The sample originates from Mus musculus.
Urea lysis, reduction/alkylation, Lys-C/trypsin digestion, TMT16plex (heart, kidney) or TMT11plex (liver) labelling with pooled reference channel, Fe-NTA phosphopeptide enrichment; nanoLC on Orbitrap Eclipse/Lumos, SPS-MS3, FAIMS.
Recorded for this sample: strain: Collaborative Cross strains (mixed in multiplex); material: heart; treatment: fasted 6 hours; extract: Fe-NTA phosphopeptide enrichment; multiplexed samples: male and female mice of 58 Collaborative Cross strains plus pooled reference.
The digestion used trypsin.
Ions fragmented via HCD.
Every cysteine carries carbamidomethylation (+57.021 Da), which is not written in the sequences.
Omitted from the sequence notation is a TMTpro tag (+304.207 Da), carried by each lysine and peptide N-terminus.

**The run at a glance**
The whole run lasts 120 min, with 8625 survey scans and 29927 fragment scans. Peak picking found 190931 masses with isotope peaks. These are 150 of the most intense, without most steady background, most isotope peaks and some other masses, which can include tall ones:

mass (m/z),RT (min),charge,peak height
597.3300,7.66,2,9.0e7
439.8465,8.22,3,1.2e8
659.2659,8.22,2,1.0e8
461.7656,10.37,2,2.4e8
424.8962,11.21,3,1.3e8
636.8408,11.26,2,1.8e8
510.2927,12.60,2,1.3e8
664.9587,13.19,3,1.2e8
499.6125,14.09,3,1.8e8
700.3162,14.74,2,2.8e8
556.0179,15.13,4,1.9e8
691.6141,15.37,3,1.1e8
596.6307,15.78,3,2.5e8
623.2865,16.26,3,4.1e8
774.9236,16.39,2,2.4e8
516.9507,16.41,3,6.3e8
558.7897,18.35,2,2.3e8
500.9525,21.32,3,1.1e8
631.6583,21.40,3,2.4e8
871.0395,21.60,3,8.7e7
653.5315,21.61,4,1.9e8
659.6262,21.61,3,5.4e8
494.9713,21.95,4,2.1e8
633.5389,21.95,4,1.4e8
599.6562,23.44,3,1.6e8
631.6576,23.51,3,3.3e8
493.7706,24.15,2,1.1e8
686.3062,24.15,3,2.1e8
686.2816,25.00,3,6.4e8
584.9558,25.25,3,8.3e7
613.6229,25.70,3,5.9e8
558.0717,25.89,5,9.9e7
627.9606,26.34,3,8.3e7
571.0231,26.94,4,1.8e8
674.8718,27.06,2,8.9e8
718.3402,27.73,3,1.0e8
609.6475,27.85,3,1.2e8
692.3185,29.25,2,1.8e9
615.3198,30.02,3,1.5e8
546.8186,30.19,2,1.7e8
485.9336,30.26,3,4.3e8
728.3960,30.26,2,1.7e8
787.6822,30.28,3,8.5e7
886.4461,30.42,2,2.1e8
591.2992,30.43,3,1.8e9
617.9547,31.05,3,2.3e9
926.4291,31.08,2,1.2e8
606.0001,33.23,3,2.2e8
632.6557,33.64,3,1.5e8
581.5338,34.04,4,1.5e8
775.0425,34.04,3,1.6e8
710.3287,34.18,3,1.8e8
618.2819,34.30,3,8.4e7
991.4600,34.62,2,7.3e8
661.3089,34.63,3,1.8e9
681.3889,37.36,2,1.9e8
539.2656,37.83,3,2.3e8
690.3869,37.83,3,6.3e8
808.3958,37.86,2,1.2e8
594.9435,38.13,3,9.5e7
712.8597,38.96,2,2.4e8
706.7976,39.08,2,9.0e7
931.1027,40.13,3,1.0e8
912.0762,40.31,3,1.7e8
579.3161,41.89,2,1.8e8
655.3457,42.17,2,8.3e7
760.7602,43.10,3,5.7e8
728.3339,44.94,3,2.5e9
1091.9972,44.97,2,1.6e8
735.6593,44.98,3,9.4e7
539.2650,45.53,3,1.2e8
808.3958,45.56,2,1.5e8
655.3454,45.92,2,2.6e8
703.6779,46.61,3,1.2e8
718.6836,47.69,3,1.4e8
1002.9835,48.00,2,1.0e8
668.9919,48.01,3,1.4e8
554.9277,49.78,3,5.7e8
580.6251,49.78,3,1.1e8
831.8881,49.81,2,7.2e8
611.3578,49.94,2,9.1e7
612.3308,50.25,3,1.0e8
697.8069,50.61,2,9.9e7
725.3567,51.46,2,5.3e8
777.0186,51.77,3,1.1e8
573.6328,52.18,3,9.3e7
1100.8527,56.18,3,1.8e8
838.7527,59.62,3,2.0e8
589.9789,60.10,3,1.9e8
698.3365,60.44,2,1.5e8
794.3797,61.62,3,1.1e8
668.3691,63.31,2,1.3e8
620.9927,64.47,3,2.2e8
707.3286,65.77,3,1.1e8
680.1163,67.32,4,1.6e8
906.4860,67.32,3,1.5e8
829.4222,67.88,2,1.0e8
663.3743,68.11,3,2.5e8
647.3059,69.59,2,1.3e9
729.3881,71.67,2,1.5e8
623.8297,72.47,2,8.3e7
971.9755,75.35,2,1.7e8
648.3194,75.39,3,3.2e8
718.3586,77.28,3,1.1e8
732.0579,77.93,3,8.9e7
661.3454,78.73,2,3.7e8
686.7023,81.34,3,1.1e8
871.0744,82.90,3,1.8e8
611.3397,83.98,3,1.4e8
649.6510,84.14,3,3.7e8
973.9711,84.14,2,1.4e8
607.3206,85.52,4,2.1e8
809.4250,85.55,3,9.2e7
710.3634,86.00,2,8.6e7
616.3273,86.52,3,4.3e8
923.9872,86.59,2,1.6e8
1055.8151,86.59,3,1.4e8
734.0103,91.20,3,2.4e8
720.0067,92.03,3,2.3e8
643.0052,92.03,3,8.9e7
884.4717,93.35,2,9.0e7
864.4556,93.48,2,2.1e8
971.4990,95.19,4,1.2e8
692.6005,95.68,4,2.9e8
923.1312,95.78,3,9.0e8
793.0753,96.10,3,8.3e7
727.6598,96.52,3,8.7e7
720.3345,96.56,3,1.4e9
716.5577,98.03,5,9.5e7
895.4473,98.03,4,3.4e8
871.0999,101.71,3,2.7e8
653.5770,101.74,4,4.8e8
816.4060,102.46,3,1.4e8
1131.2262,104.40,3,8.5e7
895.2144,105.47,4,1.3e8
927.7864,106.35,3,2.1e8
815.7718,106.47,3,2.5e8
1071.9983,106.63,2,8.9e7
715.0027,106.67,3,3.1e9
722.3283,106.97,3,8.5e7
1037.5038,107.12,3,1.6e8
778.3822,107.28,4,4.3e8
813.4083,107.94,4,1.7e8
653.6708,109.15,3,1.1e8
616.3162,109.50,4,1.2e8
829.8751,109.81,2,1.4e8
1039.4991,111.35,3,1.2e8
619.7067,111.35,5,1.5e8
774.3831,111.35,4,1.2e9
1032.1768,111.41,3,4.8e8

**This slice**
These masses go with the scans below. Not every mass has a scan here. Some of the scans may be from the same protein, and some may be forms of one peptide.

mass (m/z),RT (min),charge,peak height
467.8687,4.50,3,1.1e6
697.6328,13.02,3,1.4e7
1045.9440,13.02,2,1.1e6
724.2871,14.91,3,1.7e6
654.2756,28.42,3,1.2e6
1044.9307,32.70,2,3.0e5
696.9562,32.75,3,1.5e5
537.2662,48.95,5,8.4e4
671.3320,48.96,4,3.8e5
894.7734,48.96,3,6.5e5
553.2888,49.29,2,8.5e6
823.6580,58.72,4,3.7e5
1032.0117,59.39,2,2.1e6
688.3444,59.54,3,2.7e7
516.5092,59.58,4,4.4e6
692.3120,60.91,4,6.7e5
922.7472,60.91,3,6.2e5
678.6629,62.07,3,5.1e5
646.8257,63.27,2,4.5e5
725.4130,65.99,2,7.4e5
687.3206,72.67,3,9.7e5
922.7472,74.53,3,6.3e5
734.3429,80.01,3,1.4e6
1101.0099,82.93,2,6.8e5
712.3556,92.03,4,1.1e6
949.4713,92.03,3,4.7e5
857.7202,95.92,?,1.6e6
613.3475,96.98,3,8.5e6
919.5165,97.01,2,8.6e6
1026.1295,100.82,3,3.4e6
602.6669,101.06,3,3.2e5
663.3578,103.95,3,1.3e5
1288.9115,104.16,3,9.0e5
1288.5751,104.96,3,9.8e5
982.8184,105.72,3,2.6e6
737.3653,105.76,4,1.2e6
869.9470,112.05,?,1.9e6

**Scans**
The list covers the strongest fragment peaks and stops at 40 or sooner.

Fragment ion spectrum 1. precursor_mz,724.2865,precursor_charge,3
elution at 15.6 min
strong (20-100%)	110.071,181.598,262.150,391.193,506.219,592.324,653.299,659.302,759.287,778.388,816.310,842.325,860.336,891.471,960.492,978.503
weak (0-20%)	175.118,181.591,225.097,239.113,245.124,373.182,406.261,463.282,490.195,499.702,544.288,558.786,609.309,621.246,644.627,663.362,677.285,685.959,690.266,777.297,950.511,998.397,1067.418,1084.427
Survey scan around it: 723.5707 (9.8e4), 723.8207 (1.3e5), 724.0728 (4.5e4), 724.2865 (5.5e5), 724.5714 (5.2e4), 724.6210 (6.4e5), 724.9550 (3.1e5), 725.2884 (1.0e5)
First choice: TGEADLSHT(+79.97)SS(+79.97)DDESR, probability 65% / TGEADLSHTS(+79.97)S(+79.97)DDESR, probability 10% / TGEADLSHT(+79.97)S(+79.97)SDDESR, probability 10% / TGEADLS(+79.97)HTSS(+79.97)DDESR, probability 5%
Protein: Obscurin (Obscn, A2AAJ9)
Peak assignments for the first candidate: y(1) at 175.118, y(2) at 262.150, y(3) at 391.193, y(4) at 506.219, y(5) at 621.246, b(1) at 406.261, b(2) at 463.282, b(3) at 592.324, b(4) at 663.362, b(5) at 778.388, b(6) at 891.471, b(7) at 978.503, y(2)-NH3 at 245.124, y(3)-H2O at 373.182, y(6)-H3PO4 at 690.266, y(7)-H3PO4 at 777.297, b(7)-H2O at 960.492, a(7) at 950.511, internal-SH at 225.097, Imm-H at 110.071

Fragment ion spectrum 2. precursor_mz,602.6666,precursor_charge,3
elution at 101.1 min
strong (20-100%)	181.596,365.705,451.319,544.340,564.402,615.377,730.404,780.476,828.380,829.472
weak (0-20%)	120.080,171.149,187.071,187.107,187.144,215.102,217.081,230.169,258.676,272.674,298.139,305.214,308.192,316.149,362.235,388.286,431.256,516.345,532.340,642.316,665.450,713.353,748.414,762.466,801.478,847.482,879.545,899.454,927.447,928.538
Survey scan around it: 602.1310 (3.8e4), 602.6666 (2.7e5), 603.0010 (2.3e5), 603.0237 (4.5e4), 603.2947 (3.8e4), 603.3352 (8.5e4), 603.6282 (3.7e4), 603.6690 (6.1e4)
First choice: GS(+79.97)LADVVDTLK, probability 99%
Protein: Transcription factor SOX-5 (Sox5, P35710) (or a close relative)
Peak assignments: y(1) at 451.319, y(2) at 564.402, y(3) at 665.450, y(4) at 780.476, y(5) at 879.545, b(1) at 362.235, b(3) at 642.316, b(4) at 713.353, b(5) at 828.380, b(6) at 927.447, y(4)-H2O at 762.466, b(2)-H3PO4 at 431.256, b(3)-H3PO4 at 544.340, b(4)-H3PO4 at 615.377, b(5)-H3PO4 at 730.404, b(6)-H3PO4 at 829.472, b(7)-H3PO4 at 928.538, a(6) at 899.454, internal-AD at 187.071, internal-DV-CO at 187.107, internal-DV at 215.102, internal-DT at 217.081, internal-VDT-H2O at 298.139, internal-VDT at 316.149, whole tag at 305.214

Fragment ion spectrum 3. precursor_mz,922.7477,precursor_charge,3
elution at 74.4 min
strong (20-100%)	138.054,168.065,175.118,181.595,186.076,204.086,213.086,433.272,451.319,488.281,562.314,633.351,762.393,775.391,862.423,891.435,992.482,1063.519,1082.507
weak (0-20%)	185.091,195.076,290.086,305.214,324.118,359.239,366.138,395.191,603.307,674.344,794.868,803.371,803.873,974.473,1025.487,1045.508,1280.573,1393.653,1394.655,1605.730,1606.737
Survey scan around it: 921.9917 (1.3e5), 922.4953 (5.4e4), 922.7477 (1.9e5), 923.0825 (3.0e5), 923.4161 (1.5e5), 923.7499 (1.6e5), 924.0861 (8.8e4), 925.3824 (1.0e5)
First choice: QEAEETAPDLS(+79.97)EGYSTADELAR, probability 99%
Protein: Obscurin (Obscn, A2AAJ9)
Peak assignments: y(1) at 175.118, y(3) at 359.239, y(4) at 488.281, y(5) at 603.307, y(6) at 674.344, y(7) at 775.391, y(8) at 862.423, y(9) at 1025.487, y(10) at 1082.507, b(1) at 433.272, b(2) at 562.314, b(3) at 633.351, b(4) at 762.393, b(5) at 891.435, b(6) at 992.482, b(7) at 1063.519, y(12)-H3PO4 at 1280.573, y(13)-H3PO4 at 1393.653, y(15)-H3PO4 at 1605.730, y(15)-H3PO4(2+) at 803.371, b(6)-H2O at 974.473, b(7)-H2O at 1045.508, internal-PD-CO at 185.091, internal-PD at 213.086, whole tag at 305.214, y(15)-H3PO4(2+) 13C at 803.873, y(13)-H3PO4 13C at 1394.655, y(15)-H3PO4 13C at 1606.737

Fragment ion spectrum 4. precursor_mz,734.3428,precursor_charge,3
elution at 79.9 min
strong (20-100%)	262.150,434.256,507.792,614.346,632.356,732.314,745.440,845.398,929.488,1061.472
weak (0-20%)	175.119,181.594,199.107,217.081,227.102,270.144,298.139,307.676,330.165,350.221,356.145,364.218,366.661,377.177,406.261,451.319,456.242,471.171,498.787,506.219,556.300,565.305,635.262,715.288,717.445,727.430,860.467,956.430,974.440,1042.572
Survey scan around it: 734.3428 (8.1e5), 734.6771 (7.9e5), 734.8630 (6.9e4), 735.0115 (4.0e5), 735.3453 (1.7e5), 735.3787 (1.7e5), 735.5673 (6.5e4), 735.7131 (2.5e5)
First choice: EPTLDS(+79.97)ISELPEEDSR, probability 99%
Protein: Obscurin (Obscn, A2AAJ9)
Peak assignments: y(1) at 175.119, y(2) at 262.150, y(3) at 377.177, y(4) at 506.219, y(5) at 635.262, y(6) at 732.314, y(6)(2+) at 366.661, y(7) at 845.398, y(8) at 974.440, y(9) at 1061.472, b(1) at 434.256, b(3) at 632.356, b(4) at 745.440, b(5) at 860.467, y(6)-NH3 at 715.288, y(8)-H2O at 956.430, b(3)-H2O at 614.346, b(4)-H2O at 727.430, b(6)-H3PO4 at 929.488, b(7)-H3PO4 at 1042.572, a(1) at 406.261, a(4) at 717.445, internal-PT at 199.107, internal-SE at 217.081, internal-PE at 227.102, internal-TLD at 330.165, internal-PEE at 356.145, internal-PEED at 471.171

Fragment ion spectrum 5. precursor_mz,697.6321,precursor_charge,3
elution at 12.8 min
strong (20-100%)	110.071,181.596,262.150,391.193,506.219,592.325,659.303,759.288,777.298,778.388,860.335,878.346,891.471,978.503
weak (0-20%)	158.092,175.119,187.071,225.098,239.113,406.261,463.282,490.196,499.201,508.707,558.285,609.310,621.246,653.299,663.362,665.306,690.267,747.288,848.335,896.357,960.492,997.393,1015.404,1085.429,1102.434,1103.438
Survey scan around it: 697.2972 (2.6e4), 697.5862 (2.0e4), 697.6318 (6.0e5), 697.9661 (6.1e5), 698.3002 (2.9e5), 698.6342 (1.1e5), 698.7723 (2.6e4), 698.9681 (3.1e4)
First choice: TGEADLSHTSS(+79.97)DDESR, probability 85% / TGEADLSHTS(+79.97)SDDESR, probability 10%
Protein: Obscurin (Obscn, A2AAJ9)
Peak assignments for the first candidate: y(1) at 175.119, y(2) at 262.150, y(3) at 391.193, y(4) at 506.219, y(5) at 621.246, b(1) at 406.261, b(2) at 463.282, b(3) at 592.325, b(4) at 663.362, b(5) at 778.388, b(6) at 891.471, b(7) at 978.503, b(8)(2+) at 558.285, y(1)-NH3 at 158.092, y(6)-H3PO4 at 690.267, y(7)-H3PO4 at 777.298, y(8)-H3PO4 at 878.346, y(9)-H3PO4 at 1015.404, y(10)-H3PO4 at 1102.434, b(7)-H2O at 960.492, internal-GE at 187.071, internal-SH at 225.098, internal-HT at 239.113, Imm-H at 110.071, y(10)-H3PO4 13C at 1103.438

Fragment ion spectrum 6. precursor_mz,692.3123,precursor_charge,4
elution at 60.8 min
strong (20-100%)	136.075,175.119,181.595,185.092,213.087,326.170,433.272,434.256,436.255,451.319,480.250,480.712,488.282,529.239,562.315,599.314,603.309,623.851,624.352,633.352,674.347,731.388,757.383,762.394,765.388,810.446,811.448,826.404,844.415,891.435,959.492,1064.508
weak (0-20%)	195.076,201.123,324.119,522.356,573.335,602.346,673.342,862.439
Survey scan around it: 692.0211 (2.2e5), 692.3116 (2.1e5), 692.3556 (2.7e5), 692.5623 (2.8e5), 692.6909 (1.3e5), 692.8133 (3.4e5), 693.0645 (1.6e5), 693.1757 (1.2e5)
The same neutral mass as scan 3, in a different charge state, but 14 min earlier. A modification may sit on another residue here, which would move the fragments between the two sites. The peaks in common include scan 3's b(2), b(3), b(4), b(5), y(1), y(4), y(5) and y(6).
First choice: QEAEETAPDLSEGYST(+79.97)ADELAR, probability 75% / QEAEETAPDLSEGY(+79.97)STADELAR, probability 10% / QEAEETAPDLSEGYS(+79.97)TADELAR, probability 10%
Protein: Obscurin (Obscn, A2AAJ9)
Peak assignments for the first candidate: y(1) at 175.119, y(4) at 488.282, y(5) at 603.309, y(6) at 674.347, b(1) at 433.272, b(2) at 562.315, b(3) at 633.352, b(4) at 762.394, b(5) at 891.435, y(7)-H3PO4 at 757.383, y(8)-H3PO4 at 844.415, y(10)-H3PO4 at 1064.508, internal-PDL at 326.170, Imm-Y at 136.075

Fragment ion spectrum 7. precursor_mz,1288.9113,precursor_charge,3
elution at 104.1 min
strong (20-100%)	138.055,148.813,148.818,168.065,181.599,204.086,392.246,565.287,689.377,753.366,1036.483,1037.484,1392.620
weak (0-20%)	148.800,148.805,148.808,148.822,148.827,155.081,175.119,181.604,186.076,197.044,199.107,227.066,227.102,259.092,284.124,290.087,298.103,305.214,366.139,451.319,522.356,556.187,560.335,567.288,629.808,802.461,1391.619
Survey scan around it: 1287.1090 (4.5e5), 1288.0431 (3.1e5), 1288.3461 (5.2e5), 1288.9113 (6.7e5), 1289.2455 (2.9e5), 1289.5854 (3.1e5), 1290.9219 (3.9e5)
First choice: SPAELS(+79.97)EEELFLSADEGPGEPEEPADWQTYR picked at isotope +2, probability 90%
Protein: Obscurin (Obscn, A2AAJ9)
Peak assignments: y(1) at 175.119, y(4) at 567.288, y(5) at 753.366, y(8) at 1036.483, y(11) at 1391.619, b(1) at 392.246, b(3) at 560.335, b(4) at 689.377, b(5) at 802.461, internal-EGP at 284.124, whole tag at 305.214, y(8) 13C at 1037.484, y(11) 13C at 1392.620

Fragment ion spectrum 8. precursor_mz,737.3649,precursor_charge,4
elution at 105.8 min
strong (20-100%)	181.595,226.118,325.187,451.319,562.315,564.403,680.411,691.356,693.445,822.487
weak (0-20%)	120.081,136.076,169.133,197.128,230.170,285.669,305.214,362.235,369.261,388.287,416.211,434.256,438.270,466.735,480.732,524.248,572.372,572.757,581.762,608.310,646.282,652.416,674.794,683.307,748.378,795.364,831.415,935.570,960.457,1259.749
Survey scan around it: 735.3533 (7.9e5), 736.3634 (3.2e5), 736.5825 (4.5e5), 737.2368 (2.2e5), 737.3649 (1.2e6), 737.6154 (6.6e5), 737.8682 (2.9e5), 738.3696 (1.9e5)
First choice: EQEGT(+79.97)ESDEGQLPQVLEELK, probability 95%
Protein: Obscurin (Obscn, A2AAJ9)
Peak assignments: y(1) at 451.319, y(2) at 564.403, y(3) at 693.445, y(4) at 822.487, y(5) at 935.570, y(8) at 1259.749, b(1) at 434.256, b(2) at 562.315, b(3) at 691.356, b(4) at 748.378, b(5)-H3PO4 at 831.415, b(6)-H3PO4 at 960.457, internal-PQ at 226.118, internal-PQV at 325.187, internal-LPQV at 438.270, whole tag at 305.214

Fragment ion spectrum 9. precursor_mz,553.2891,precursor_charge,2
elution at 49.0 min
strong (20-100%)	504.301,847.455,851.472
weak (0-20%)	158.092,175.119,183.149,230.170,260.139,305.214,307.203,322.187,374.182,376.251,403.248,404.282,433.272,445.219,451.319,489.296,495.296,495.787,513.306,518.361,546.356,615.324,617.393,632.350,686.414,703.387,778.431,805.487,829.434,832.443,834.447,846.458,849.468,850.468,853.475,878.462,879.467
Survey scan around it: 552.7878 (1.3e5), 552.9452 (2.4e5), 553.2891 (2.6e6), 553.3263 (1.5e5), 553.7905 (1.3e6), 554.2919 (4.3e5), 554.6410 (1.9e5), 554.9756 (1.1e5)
First choice: AGLAS(+79.97)FR, probability 99%
Protein: Obscurin (Obscn, A2AAJ9)
Peak assignments: y(1) at 175.119, y(2) at 322.187, b(1) at 376.251, b(2) at 433.272, b(3) at 546.356, b(4) at 617.393, y(1)-NH3 at 158.092, y(6)-H3PO4 at 632.350, b(5)-H3PO4 at 686.414, a(3) at 518.361, precursor-H3PO4(2+) at 504.301, whole tag at 305.214

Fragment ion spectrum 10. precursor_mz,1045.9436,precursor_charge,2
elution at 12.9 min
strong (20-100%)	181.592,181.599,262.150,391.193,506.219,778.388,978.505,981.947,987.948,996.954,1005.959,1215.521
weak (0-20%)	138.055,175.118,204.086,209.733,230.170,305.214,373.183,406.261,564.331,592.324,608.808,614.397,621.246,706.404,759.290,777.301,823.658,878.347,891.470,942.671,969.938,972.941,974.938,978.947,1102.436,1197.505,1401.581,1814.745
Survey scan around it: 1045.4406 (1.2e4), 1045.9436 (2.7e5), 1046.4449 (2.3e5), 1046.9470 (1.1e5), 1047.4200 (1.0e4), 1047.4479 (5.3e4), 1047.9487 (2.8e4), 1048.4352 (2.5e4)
Same neutral mass as scan 5, in a different charge state and at about the same time. The peaks in common include scan 5's b(5), b(6), b(7), y(1), y(2), y(3), y(4) and y(5).
First choice: TGEADLSHTSS(+79.97)DDESR, probability 65% / TGEADLSHTS(+79.97)SDDESR, probability 30%
Protein: Obscurin (Obscn, A2AAJ9)
Peak assignments for the first candidate: y(1) at 175.118, y(2) at 262.150, y(3) at 391.193, y(4) at 506.219, y(5) at 621.246, b(1) at 406.261, b(3) at 592.324, b(5) at 778.388, b(6) at 891.470, b(7) at 978.505, b(9)(2+) at 608.808, y(3)-H2O at 373.183, y(7)-H3PO4 at 777.301, y(8)-H3PO4 at 878.347, y(10)-H3PO4 at 1102.436, y(11)-H3PO4 at 1215.521, y(13)-H3PO4 at 1401.581, a(3) at 564.331, precursor-H3PO4(2+) at 996.954, whole tag at 305.214

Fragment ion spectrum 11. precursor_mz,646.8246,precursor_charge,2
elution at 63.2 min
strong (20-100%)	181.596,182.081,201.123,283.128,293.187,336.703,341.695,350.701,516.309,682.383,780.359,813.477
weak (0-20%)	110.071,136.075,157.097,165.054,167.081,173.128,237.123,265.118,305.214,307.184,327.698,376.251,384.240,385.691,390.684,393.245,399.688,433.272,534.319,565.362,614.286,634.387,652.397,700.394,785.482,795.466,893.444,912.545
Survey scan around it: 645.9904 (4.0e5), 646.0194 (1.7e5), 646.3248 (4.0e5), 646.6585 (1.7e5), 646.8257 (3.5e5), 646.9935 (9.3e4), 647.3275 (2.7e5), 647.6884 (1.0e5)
First choice: AGT(+79.97)PSLVTY, probability 99%
Protein: Obscurin (Obscn, A2AAJ9)
Peak assignments: y(1) at 182.081, y(2) at 283.128, b(1) at 376.251, b(2) at 433.272, b(3) at 614.286, y(2)-H2O at 265.118, b(3)-H3PO4 at 516.309, b(5)-H3PO4 at 700.394, b(5)-H2O at 780.359, b(6)-H3PO4 at 813.477, b(6)-H2O at 893.444, b(7)-H3PO4 at 912.545, internal-SL-CO at 173.128, internal-SL at 201.123, Imm-Y at 136.075, whole tag at 305.214

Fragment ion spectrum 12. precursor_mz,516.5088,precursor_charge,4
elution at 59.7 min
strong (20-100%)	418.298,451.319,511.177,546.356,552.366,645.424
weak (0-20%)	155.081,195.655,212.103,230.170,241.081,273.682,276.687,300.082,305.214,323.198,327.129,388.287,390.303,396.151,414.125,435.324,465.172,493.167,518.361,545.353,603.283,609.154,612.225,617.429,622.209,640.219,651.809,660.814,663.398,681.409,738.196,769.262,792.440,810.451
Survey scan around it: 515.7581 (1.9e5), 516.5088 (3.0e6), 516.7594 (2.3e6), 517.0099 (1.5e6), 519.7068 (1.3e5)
First choice: LQVPGGDS(+79.97)DEETK, probability 99%
Protein: Obscurin (Obscn, A2AAJ9)
Peak assignments: y(1) at 451.319, y(2) at 552.366, y(2)(2+) at 276.687, y(3) at 681.409, y(4) at 810.451, b(1) at 418.298, b(2) at 546.356, b(3) at 645.424, y(3)-H2O at 663.398, y(4)-H2O at 792.440, y(10)-H3PO4(2+) at 660.814, a(1) at 390.303, a(2) at 518.361, a(3) at 617.429, internal-PG at 155.081, internal-PGG at 212.103, internal-PGGD at 327.129, internal-PGGDS(+79.97)D at 609.154, whole tag at 305.214

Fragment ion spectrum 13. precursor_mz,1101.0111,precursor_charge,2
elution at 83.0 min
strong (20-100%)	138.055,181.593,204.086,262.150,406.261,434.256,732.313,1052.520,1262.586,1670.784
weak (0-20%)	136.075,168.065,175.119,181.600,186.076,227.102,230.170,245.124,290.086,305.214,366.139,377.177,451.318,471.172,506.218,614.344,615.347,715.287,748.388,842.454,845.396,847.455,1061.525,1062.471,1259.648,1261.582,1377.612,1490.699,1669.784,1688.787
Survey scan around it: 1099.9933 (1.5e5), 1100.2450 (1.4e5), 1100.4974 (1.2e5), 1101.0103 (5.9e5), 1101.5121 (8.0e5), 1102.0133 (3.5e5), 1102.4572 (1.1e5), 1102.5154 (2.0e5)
Same neutral mass as scan 4, at another charge, but 3 min later. A modification may sit on another residue here, which would move the fragments between the two sites. The peaks in common include that scan's b(1), y(1), y(2), y(3), y(4), y(6) and y(7).
First choice: EPT(+79.97)LDSISELPEEDSR, probability 98%
Protein: Obscurin (Obscn, A2AAJ9)
Peak assignments: y(1) at 175.119, y(2) at 262.150, y(3) at 377.177, y(4) at 506.218, y(6) at 732.313, y(7) at 845.396, y(11) at 1261.582, b(1) at 434.256, y(2)-NH3 at 245.124, y(6)-NH3 at 715.287, y(15)-H3PO4 at 1669.784, b(3)-H3PO4 at 614.344, b(5)-H3PO4 at 842.454, a(1) at 406.261, internal-PE at 227.102, internal-PEED at 471.172, whole tag at 305.214

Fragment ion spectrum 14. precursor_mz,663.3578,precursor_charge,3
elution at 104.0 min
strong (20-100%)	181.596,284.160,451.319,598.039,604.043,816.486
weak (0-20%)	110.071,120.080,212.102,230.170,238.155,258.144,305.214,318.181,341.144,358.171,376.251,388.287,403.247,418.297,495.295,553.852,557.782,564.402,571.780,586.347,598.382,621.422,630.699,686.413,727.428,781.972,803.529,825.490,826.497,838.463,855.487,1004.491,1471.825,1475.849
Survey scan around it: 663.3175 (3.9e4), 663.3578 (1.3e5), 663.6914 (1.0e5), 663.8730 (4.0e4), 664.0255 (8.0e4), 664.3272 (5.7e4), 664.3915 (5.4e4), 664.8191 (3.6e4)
First choice: AGLAS(+79.97)FRLS(+79.97)GLK, probability 99%
Protein: Obscurin (Obscn, A2AAJ9)
Peak assignments: y(1) at 451.319, y(2) at 564.402, y(3) at 621.422, b(1) at 376.251, y(5)-H3PO4 at 803.529, y(7)-H3PO4(2+) at 553.852, b(5)-H3PO4 at 686.413, b(7)-H3PO4(2+) at 495.295, precursor-H3PO4(3+) at 630.699, Imm-F at 120.080, whole tag at 305.214

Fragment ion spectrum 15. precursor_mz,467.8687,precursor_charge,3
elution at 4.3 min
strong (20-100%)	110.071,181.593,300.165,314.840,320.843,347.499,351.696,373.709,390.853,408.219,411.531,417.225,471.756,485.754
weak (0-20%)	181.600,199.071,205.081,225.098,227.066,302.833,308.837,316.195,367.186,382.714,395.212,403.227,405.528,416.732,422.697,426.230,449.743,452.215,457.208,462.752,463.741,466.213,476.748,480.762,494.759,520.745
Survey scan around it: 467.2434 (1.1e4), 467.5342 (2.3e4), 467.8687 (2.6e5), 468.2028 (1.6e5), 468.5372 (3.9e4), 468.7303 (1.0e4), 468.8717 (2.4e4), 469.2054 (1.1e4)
First choice: none found

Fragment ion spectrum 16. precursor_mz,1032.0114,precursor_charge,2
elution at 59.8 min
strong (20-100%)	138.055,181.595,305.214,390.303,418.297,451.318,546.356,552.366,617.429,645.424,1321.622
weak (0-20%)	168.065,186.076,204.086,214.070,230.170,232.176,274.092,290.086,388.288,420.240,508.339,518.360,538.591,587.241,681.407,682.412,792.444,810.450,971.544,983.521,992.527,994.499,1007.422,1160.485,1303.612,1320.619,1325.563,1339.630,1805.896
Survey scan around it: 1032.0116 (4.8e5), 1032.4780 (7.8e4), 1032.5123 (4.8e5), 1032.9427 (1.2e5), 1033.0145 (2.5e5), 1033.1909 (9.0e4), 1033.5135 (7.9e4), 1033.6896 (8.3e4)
Same neutral mass as scan 12, in a different charge state and at about the same time. Shared peaks include scan 12's b(1), b(2), b(3), y(1), y(2), y(3) and y(4).
First choice: LQVPGGDS(+79.97)DEETK, probability 99%
Protein: Obscurin (Obscn, A2AAJ9)
Peak assignments: y(1) at 451.318, y(2) at 552.366, y(3) at 681.407, y(4) at 810.450, b(1) at 418.297, b(2) at 546.356, b(3) at 645.424, b(7) at 971.544, y(4)-H2O at 792.444, y(6)-H3PO4 at 994.499, y(10)-H3PO4 at 1320.619, a(1) at 390.303, a(2) at 518.360, a(3) at 617.429, whole tag at 305.214

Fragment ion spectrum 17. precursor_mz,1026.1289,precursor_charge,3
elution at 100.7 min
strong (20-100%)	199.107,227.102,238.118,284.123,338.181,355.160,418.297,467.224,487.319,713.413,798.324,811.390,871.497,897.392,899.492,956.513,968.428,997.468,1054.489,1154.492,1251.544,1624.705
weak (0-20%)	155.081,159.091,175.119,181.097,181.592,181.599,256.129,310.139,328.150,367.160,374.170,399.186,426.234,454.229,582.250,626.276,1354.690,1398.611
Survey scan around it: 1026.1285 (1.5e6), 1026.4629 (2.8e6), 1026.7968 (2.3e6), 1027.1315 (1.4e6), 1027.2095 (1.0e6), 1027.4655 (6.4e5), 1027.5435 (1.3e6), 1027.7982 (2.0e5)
First choice: LS(+79.97)PEWGPTEAPEFPGEAVSEDEYR, probability 99%
Protein: Obscurin (Obscn, A2AAJ9)
Peak assignments: y(1) at 175.119, y(2) at 338.181, y(3) at 467.224, y(4) at 582.250, y(6) at 798.324, y(7) at 897.392, y(8) at 968.428, y(10) at 1154.492, y(11) at 1251.544, y(11)(2+) at 626.276, y(12) at 1398.611, y(14) at 1624.705, b(1) at 418.297, b(4) at 811.390, b(5) at 997.468, b(6) at 1054.489, b(2)-H3PO4 at 487.319, b(4)-H3PO4 at 713.413, b(5)-H3PO4 at 899.492, b(6)-H3PO4 at 956.513, b(10)-H3PO4 at 1354.690, internal-GP at 155.081, internal-PT-H2O at 181.097, internal-PT at 199.107, internal-PE at 227.102, internal-GPT-H2O at 238.118, internal-GPT at 256.129, internal-PGE at 284.123, internal-PTE-H2O at 310.139, internal-PTE at 328.150, internal-PGEA at 355.160, internal-PEF at 374.170, internal-PTEA at 399.186, internal-PGEAV at 454.229, Imm-W at 159.091

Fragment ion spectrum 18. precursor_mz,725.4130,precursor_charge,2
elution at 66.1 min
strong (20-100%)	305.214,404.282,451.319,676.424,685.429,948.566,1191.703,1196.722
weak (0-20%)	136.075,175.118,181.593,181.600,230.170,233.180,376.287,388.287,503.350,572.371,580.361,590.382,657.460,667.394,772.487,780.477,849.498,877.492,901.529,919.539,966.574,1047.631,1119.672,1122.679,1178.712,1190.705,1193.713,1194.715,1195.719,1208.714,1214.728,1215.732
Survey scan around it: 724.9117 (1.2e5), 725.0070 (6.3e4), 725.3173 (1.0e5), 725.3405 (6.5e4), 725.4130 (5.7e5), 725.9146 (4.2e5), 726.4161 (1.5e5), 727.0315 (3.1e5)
First choice: VVS(+79.97)LSEK, probability 99%
Protein: Calsequestrin-2 (Casq2, O09161)
Peak assignments: y(1) at 451.319, y(2) at 580.361, y(3) at 667.394, y(4) at 780.477, b(1) at 404.282, b(2) at 503.350, y(5)-H3PO4 at 849.498, y(6)-H3PO4 at 948.566, b(3)-H3PO4 at 572.371, b(5)-H3PO4 at 772.487, b(6)-H3PO4 at 901.529, a(1) at 376.287, precursor-H3PO4(2+) at 676.424, whole tag at 305.214

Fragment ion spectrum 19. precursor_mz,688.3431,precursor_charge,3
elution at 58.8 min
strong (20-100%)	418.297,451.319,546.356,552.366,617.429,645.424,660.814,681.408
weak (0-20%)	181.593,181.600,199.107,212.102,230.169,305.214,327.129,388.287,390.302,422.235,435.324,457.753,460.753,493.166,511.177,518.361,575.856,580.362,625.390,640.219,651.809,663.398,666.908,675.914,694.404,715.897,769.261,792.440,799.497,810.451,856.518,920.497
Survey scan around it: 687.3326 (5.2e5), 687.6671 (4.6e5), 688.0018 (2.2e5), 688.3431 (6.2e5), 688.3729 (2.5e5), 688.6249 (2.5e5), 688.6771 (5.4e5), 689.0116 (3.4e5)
Same neutral mass as scan 16, in a different charge state. The peaks in common include scan 16's b(1), b(2), b(3), y(1), y(2), y(3) and y(4).
First choice: LQVPGGDS(+79.97)DEETK, probability 99%
Protein: Obscurin (Obscn, A2AAJ9)
Peak assignments: y(1) at 451.319, y(2) at 552.366, y(3) at 681.408, y(4) at 810.451, b(1) at 418.297, b(2) at 546.356, b(3) at 645.424, b(5) at 799.497, b(6) at 856.518, y(3)-H2O at 663.398, y(4)-H2O at 792.440, y(10)-H3PO4(2+) at 660.814, a(1) at 390.302, a(2) at 518.361, a(3) at 617.429, internal-PGG at 212.102, internal-PGGD at 327.129, whole tag at 305.214

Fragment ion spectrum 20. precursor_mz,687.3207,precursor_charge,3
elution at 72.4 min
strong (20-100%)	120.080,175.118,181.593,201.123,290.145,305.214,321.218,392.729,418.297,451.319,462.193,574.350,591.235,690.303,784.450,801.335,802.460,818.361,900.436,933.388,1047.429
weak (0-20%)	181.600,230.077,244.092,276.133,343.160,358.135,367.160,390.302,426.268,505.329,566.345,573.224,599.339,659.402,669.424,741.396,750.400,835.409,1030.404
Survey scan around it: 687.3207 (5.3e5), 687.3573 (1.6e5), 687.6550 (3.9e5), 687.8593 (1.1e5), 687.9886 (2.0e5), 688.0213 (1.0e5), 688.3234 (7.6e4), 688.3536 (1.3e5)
First choice: LSS(+79.97)IDLNDQVEGDDR, probability 98%
Protein: Obscurin (Obscn, A2AAJ9)
Peak assignments: y(1) at 175.118, y(2) at 290.145, y(4) at 462.193, y(5) at 591.235, y(6) at 690.303, y(7) at 818.361, y(8) at 933.388, y(9) at 1047.429, b(1) at 418.297, b(2) at 505.329, b(5) at 900.436, y(5)-H2O at 573.224, y(7)-NH3 at 801.335, y(9)-NH3 at 1030.404, b(3)-H3PO4 at 574.350, b(5)-H3PO4 at 802.460, a(1) at 390.302, internal-ND at 230.077, internal-DQ at 244.092, internal-DLN at 343.160, internal-NDQ at 358.135, whole tag at 305.214

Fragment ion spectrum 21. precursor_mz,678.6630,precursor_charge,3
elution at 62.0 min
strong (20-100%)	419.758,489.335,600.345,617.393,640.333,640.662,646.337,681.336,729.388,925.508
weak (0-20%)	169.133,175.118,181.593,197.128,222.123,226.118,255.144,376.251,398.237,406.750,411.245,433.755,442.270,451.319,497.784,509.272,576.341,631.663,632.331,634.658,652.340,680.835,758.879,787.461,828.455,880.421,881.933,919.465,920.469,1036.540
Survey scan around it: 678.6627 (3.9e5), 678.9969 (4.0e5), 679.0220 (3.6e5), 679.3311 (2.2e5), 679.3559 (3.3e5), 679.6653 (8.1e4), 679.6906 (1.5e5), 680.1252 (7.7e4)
First choice: RDS(+79.97)RTDTFSYVFR, probability 50% / RDSRT(+79.97)DTFSYVFR, probability 40%
Protein: Obscurin (Obscn, A2AAJ9)
Peak assignments for the first candidate: y(1) at 175.118, y(7) at 919.465, y(10)(2+) at 646.337, b(2) at 576.341, y(11)-H3PO4(2+) at 680.835, b(6)-H3PO4(2+) at 509.272, y(7) 13C at 920.469

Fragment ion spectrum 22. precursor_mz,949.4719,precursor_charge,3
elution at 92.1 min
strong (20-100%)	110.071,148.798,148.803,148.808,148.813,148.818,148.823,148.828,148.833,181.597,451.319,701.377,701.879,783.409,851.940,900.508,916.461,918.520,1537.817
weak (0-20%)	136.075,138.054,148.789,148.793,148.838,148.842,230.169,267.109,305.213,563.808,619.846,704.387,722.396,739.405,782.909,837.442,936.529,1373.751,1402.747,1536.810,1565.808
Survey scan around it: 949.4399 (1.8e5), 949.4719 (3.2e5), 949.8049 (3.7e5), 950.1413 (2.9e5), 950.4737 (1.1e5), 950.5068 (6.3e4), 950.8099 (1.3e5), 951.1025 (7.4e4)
First choice: RYDLLCLYYHEPVS(+79.97)SDK, probability 50% / RYDLLCLYYHEPVSS(+79.97)DK, probability 40%
Protein: Calsequestrin-2 (Casq2, O09161)
Peak assignments for the first candidate: y(1) at 451.319, b(3) at 739.405, b(7)(2+) at 619.846, b(8)(2+) at 701.377, b(9)(2+) at 782.909, y(4)-H3PO4 at 722.396, y(6)-H3PO4 at 918.520, Imm-H at 110.071, Imm-Y at 136.075, whole tag at 305.213, b(8)(2+) 13C at 701.879, b(9)(2+) 13C at 783.409

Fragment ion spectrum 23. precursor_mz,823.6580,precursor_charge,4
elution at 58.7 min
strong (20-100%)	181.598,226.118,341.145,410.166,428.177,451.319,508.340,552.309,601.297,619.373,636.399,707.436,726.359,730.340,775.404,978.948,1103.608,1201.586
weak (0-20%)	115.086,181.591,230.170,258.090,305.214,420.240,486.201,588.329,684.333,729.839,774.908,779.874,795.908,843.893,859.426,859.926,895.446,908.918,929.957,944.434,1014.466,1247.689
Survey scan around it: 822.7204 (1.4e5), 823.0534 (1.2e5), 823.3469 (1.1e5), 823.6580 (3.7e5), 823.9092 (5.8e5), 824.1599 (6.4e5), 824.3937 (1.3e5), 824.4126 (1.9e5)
First choice: RISSSS(+79.97)AQPCVEEASAPQDSLAQGK, probability 30% / RISSS(+79.97)SAQPCVEEASAPQDSLAQGK, probability 25% / RISS(+79.97)SSAQPCVEEASAPQDSLAQGK, probability 20% / RIS(+79.97)SSSAQPCVEEASAPQDSLAQGK, probability 10%
Protein: Probable helicase with zinc finger domain (Helz, Q6DFV5)
Peak assignments for the first candidate: y(1) at 451.319, y(2) at 508.340, y(3) at 636.399, y(4) at 707.436, y(9) at 1247.689, b(8) at 1201.586, b(8)(2+) at 601.297, b(10)(2+) at 729.839, b(12)(2+) at 843.893, y(3)-NH3 at 619.373, b(8)-H3PO4 at 1103.608, b(8)-H3PO4(2+) at 552.309, b(13)-H3PO4(2+) at 859.426, internal-QP at 226.118, internal-PC at 258.090, internal-PQD at 341.145, internal-PQDS at 428.177, internal-PCVE at 486.201, whole tag at 305.214, b(10)(2+) 13C at 730.340, b(13)-H3PO4(2+) 13C at 859.926

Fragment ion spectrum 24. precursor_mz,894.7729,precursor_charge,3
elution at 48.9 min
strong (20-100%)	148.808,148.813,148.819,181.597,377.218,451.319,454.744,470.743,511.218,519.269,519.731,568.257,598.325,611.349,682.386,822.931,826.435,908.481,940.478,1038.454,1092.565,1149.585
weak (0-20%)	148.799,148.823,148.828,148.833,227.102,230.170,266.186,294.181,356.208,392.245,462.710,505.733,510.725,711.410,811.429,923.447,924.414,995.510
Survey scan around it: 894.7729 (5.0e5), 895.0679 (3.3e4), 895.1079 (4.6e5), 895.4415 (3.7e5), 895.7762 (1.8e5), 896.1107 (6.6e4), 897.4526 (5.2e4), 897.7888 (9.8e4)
First choice: SHS(+79.97)LDNPPVTTGPSPEACK, probability 98%
Protein: Obscurin (Obscn, A2AAJ9)
Peak assignments: y(1) at 451.319, y(2) at 611.349, y(3) at 682.386, y(4) at 811.429, y(5) at 908.481, y(5)(2+) at 454.744, y(6) at 995.510, y(7) at 1092.565, y(8) at 1149.585, y(13)(2+) at 822.931, b(1) at 392.245, b(5) at 924.414, b(5)(2+) at 462.710, b(6) at 1038.454, b(6)(2+) at 519.731, b(7)(2+) at 568.257, b(3)-H3PO4 at 598.325, b(4)-H3PO4 at 711.410, b(4)-H3PO4(2+) at 356.208, b(5)-H3PO4 at 826.435, b(6)-H3PO4 at 940.478, b(6)-H3PO4(2+) at 470.743, b(6)-H2O(2+) at 510.725, b(6)-NH3(2+) at 511.218, b(7)-H3PO4(2+) at 519.269, internal-PE at 227.102, internal-PPV at 294.181

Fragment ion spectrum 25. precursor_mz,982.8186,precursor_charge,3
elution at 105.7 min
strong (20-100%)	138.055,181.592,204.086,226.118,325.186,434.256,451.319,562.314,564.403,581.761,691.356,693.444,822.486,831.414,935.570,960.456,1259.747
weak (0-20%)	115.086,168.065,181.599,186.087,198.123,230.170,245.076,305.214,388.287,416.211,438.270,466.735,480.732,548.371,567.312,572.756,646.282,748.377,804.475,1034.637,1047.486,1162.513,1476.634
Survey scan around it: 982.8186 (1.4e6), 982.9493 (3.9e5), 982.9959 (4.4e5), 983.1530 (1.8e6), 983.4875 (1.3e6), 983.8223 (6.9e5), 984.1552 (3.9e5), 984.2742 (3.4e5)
Same neutral mass as scan 8, at another charge and at about the same time. Recurring here: scan 8's b(3), b(4), y(1), y(2), y(3), y(4), y(5) and y(8).
First choice: EQEGT(+79.97)ESDEGQLPQVLEELK, probability 95%
Protein: Obscurin (Obscn, A2AAJ9)
Peak assignments: y(1) at 451.319, y(2) at 564.403, y(3) at 693.444, y(4) at 822.486, y(5) at 935.570, y(6) at 1034.637, y(8) at 1259.747, b(1) at 434.256, b(2) at 562.314, b(3) at 691.356, b(4) at 748.377, y(4)-H2O at 804.475, b(5)-H3PO4 at 831.414, b(6)-H3PO4 at 960.456, b(7)-H3PO4 at 1047.486, b(8)-H3PO4 at 1162.513, b(11)-H3PO4 at 1476.634, internal-GQ at 186.087, internal-PQ-CO at 198.123, internal-PQ at 226.118, internal-DE at 245.076, internal-PQV at 325.186, internal-LPQV at 438.270, internal-PQVLE at 567.312, whole tag at 305.214

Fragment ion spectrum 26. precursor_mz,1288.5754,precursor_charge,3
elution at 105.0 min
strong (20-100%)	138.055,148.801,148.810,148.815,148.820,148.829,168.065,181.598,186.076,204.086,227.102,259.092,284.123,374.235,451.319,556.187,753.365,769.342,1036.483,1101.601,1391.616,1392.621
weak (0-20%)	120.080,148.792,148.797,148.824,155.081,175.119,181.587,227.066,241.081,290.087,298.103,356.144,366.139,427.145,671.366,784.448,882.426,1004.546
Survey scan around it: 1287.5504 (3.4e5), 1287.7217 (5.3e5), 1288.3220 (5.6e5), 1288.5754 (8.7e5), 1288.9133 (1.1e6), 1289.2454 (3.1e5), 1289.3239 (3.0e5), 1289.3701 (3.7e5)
First choice: S(+79.97)PAELSEEELFLSADEGPGEPEEPADWQTYR picked at isotope +1, probability 60%
Protein: Obscurin (Obscn, A2AAJ9), if the peptide is right
Peak assignments: y(1) at 175.119, y(5) at 753.365, y(8) at 1036.483, y(11) at 1391.616, b(4) at 769.342, b(5) at 882.426, b(4)-H3PO4 at 671.366, b(5)-H3PO4 at 784.448, Imm-F at 120.080, y(11) 13C at 1392.621

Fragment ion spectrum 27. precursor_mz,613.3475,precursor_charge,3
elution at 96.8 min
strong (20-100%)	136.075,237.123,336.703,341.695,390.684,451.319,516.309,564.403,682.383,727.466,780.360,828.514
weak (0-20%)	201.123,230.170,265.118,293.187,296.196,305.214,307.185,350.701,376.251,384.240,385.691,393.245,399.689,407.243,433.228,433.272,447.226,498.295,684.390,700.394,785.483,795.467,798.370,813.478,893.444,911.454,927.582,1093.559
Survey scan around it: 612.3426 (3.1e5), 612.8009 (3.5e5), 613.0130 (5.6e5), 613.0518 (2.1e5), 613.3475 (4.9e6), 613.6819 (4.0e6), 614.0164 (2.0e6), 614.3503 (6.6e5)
Compared with scan 11, this peptide measures about 545.39 Da heavier. Recurring here: scan 11's b(1) and b(2). Shifted by that mass: that scan's y(1) to 727.466 (y(3) here), y(2) to 828.514 (y(4) here).
First choice: AGT(+79.97)PSLVTYLK, probability 99%
Protein: Obscurin (Obscn, A2AAJ9)
Peak assignments: y(1) at 451.319, y(2) at 564.403, y(3) at 727.466, y(4) at 828.514, y(5) at 927.582, b(1) at 376.251, b(2) at 433.272, b(5) at 798.370, b(6) at 911.454, b(3)-H3PO4 at 516.309, b(5)-H3PO4 at 700.394, b(5)-H2O at 780.360, b(6)-H3PO4 at 813.478, b(6)-H2O at 893.444, b(8)-H2O at 1093.559, internal-SL at 201.123, internal-TY-CO at 237.123, internal-TY at 265.118, internal-PSLVT at 498.295, Imm-Y at 136.075, whole tag at 305.214

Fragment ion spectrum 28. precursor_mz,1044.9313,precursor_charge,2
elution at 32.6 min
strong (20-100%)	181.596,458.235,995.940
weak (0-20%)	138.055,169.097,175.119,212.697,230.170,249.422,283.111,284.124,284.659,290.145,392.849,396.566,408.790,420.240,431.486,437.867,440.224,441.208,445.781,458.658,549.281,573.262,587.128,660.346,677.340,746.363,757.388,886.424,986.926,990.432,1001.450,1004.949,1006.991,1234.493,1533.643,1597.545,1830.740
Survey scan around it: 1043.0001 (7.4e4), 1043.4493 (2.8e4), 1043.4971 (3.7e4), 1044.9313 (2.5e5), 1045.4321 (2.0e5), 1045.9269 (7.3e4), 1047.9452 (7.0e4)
First choice: DEGAS(+79.97)EDDELADPADR, probability 99%
Protein: E3 ubiquitin-protein ligase RNF187 (Rnf187, Q8BFX1)
Peak assignments: y(1) at 175.119, y(2) at 290.145, y(4) at 458.235, y(5) at 573.262, y(7) at 757.388, y(8) at 886.424, y(9) at 1001.450, b(1) at 420.240, b(2) at 549.281, b(4) at 677.340, y(4)-H2O at 440.224, y(4)-NH3 at 441.208, b(5)-H3PO4 at 746.363, b(7)-H3PO4 at 990.432, b(9)-H3PO4 at 1234.493, b(12)-H3PO4 at 1533.643, precursor-H3PO4(2+) at 995.940, internal-PA at 169.097, internal-ADP at 284.124

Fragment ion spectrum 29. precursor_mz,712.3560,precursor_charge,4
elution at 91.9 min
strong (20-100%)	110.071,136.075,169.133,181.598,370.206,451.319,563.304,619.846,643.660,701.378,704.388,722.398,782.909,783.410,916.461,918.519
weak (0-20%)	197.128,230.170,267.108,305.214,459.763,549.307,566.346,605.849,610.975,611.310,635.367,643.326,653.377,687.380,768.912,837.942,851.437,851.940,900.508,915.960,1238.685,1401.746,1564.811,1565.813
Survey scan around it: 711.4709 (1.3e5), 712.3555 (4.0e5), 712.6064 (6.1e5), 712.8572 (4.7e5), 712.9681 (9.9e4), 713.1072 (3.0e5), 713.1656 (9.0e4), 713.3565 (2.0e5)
First choice: RYDLLCLYYHEPVS(+79.97)SDK, probability 90% / RYDLLCLYYHEPVSS(+79.97)DK, probability 5%
Protein: Calsequestrin-2 (Casq2, O09161)
Peak assignments for the first candidate: y(1) at 451.319, y(2) at 566.346, y(3) at 653.377, b(3)(2+) at 370.206, b(6)(2+) at 563.304, b(7) at 1238.685, b(7)(2+) at 619.846, b(8) at 1401.746, b(8)(2+) at 701.378, b(9) at 1564.811, b(9)(2+) at 782.909, b(10)(2+) at 851.437, b(11)(2+) at 915.960, b(11)(3+) at 610.975, b(12)(3+) at 643.326, y(3)-H2O at 635.367, y(4)-H3PO4 at 722.398, y(6)-H3PO4 at 918.519, y(6)-H3PO4(2+) at 459.763, internal-PV-CO at 169.133, internal-PV at 197.128, internal-HE at 267.108, Imm-H at 110.071, Imm-Y at 136.075, whole tag at 305.214, b(11)(3+) 13C at 611.310, b(12)(3+) 13C at 643.660, b(9)(2+) 13C at 783.410, b(10)(2+) 13C at 851.940, b(11)(2+) 13C at 916.461, b(9) 13C at 1565.813

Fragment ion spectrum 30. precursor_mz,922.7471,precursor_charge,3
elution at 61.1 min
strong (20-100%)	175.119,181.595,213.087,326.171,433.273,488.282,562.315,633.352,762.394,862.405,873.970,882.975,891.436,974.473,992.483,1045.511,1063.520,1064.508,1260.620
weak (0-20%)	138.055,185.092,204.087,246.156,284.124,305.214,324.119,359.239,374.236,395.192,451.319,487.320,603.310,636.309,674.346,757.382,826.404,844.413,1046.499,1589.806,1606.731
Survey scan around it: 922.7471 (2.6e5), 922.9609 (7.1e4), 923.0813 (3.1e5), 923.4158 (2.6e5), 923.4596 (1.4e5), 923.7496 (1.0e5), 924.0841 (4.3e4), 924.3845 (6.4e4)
The same precursor as scan 3, but 13 min earlier. A modification may sit on another residue here, which would move the fragments between the two sites. The peaks in common include that scan's b(5), b(6), b(7), y(1), y(3), y(4), y(5) and y(6).
First choice: QEAEETAPDLSEGYST(+79.97)ADELAR, probability 90% / QEAEETAPDLSEGYS(+79.97)TADELAR, probability 10%
Protein: Obscurin (Obscn, A2AAJ9)
Peak assignments for the first candidate: y(1) at 175.119, y(2) at 246.156, y(3) at 359.239, y(4) at 488.282, y(5) at 603.310, y(6) at 674.346, b(1) at 433.273, b(2) at 562.315, b(3) at 633.352, b(4) at 762.394, b(5) at 891.436, b(6) at 992.483, b(7) at 1063.520, y(7)-H3PO4 at 757.382, y(8)-H3PO4 at 844.413, y(10)-H3PO4 at 1064.508, b(6)-H2O at 974.473, b(7)-H2O at 1045.511, b(7)-NH3 at 1046.499, internal-PD-CO at 185.092, internal-PD at 213.087, internal-APD at 284.124, internal-PDL at 326.171, whole tag at 305.214

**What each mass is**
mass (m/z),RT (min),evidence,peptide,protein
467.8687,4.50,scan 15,not assigned,-
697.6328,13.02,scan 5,TGEADLSHTSS(+79.97)DDESR (site uncertain),Obscn
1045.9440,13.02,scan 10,TGEADLSHTSS(+79.97)DDESR (site uncertain),Obscn
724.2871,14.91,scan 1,TGEADLSHT(+79.97)SS(+79.97)DDESR (site uncertain),Obscn
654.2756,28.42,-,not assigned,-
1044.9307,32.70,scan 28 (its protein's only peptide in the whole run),DEGAS(+79.97)EDDELADPADR,Rnf187 (rests on one peptide)
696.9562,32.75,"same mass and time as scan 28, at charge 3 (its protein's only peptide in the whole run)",DEGAS(+79.97)EDDELADPADR,Rnf187 (rests on one peptide)
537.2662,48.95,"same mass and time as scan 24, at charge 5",SHS(+79.97)LDNPPVTTGPSPEACK,Obscn
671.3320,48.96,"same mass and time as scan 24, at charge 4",SHS(+79.97)LDNPPVTTGPSPEACK,Obscn
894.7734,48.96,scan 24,SHS(+79.97)LDNPPVTTGPSPEACK,Obscn
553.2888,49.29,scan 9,AGLAS(+79.97)FR,Obscn
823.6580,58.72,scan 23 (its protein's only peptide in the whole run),RISSSS(+79.97)AQPCVEEASAPQDSLAQGK (site uncertain),Helz (rests on one peptide)
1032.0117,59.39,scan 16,LQVPGGDS(+79.97)DEETK,Obscn
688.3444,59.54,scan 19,LQVPGGDS(+79.97)DEETK,Obscn
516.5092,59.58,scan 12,LQVPGGDS(+79.97)DEETK,Obscn
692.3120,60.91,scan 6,QEAEETAPDLSEGYST(+79.97)ADELAR (site uncertain),Obscn
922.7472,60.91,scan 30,QEAEETAPDLSEGYST(+79.97)ADELAR (site uncertain),Obscn
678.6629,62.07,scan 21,RDS(+79.97)RTDTFSYVFR (site uncertain),Obscn
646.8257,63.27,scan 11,AGT(+79.97)PSLVTY,Obscn
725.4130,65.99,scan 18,VVS(+79.97)LSEK,Casq2
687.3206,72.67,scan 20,LSS(+79.97)IDLNDQVEGDDR,Obscn
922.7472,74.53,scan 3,QEAEETAPDLS(+79.97)EGYSTADELAR,Obscn
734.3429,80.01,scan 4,EPTLDS(+79.97)ISELPEEDSR,Obscn
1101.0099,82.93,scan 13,EPT(+79.97)LDSISELPEEDSR,Obscn
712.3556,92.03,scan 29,RYDLLCLYYHEPVS(+79.97)SDK (site uncertain),Casq2
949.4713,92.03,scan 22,RYDLLCLYYHEPVS(+79.97)SDK (site uncertain),Casq2
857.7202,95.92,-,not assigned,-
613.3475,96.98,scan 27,AGT(+79.97)PSLVTYLK,Obscn
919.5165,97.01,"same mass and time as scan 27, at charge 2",AGT(+79.97)PSLVTYLK,Obscn
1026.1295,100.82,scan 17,LS(+79.97)PEWGPTEAPEFPGEAVSEDEYR,Obscn
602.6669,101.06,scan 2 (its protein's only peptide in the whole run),GS(+79.97)LADVVDTLK,Sox5 (or a close relative) (rests on one peptide)
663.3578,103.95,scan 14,AGLAS(+79.97)FRLS(+79.97)GLK,Obscn
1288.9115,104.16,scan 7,SPAELS(+79.97)EEELFLSADEGPGEPEEPADWQTYR picked at isotope +2,Obscn
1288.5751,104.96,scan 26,S(+79.97)PAELSEEELFLSADEGPGEPEEPADWQTYR picked at isotope +1 (uncertain),"Obscn, if the peptide is right"
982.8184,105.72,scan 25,EQEGT(+79.97)ESDEGQLPQVLEELK,Obscn
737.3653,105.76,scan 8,EQEGT(+79.97)ESDEGQLPQVLEELK,Obscn
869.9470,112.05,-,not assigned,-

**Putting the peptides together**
- Scans 1, 3, 4, 5, 6, 7, 8, 9, 10, 11, 12, 13, 14, 16, 17, 19, 20, 21, 24, 25, 27 and 30: 14 peptides of Obscurin (Obscn, A2AAJ9). These scans cover residues 5701-5716, 5722-5770, 5971-6001, 6197-6216, 6505-6517, 6617-6640, 6885-6897, 6902-6916, 7908-7926 and 8369-8380 of its 8886 residues. Scan 26 may belong here too.
- Scans 18, 22 and 29: 2 peptides of Calsequestrin-2 (Casq2, O09161). These scans cover residues 34-40 and 48-64 of its 415 residues.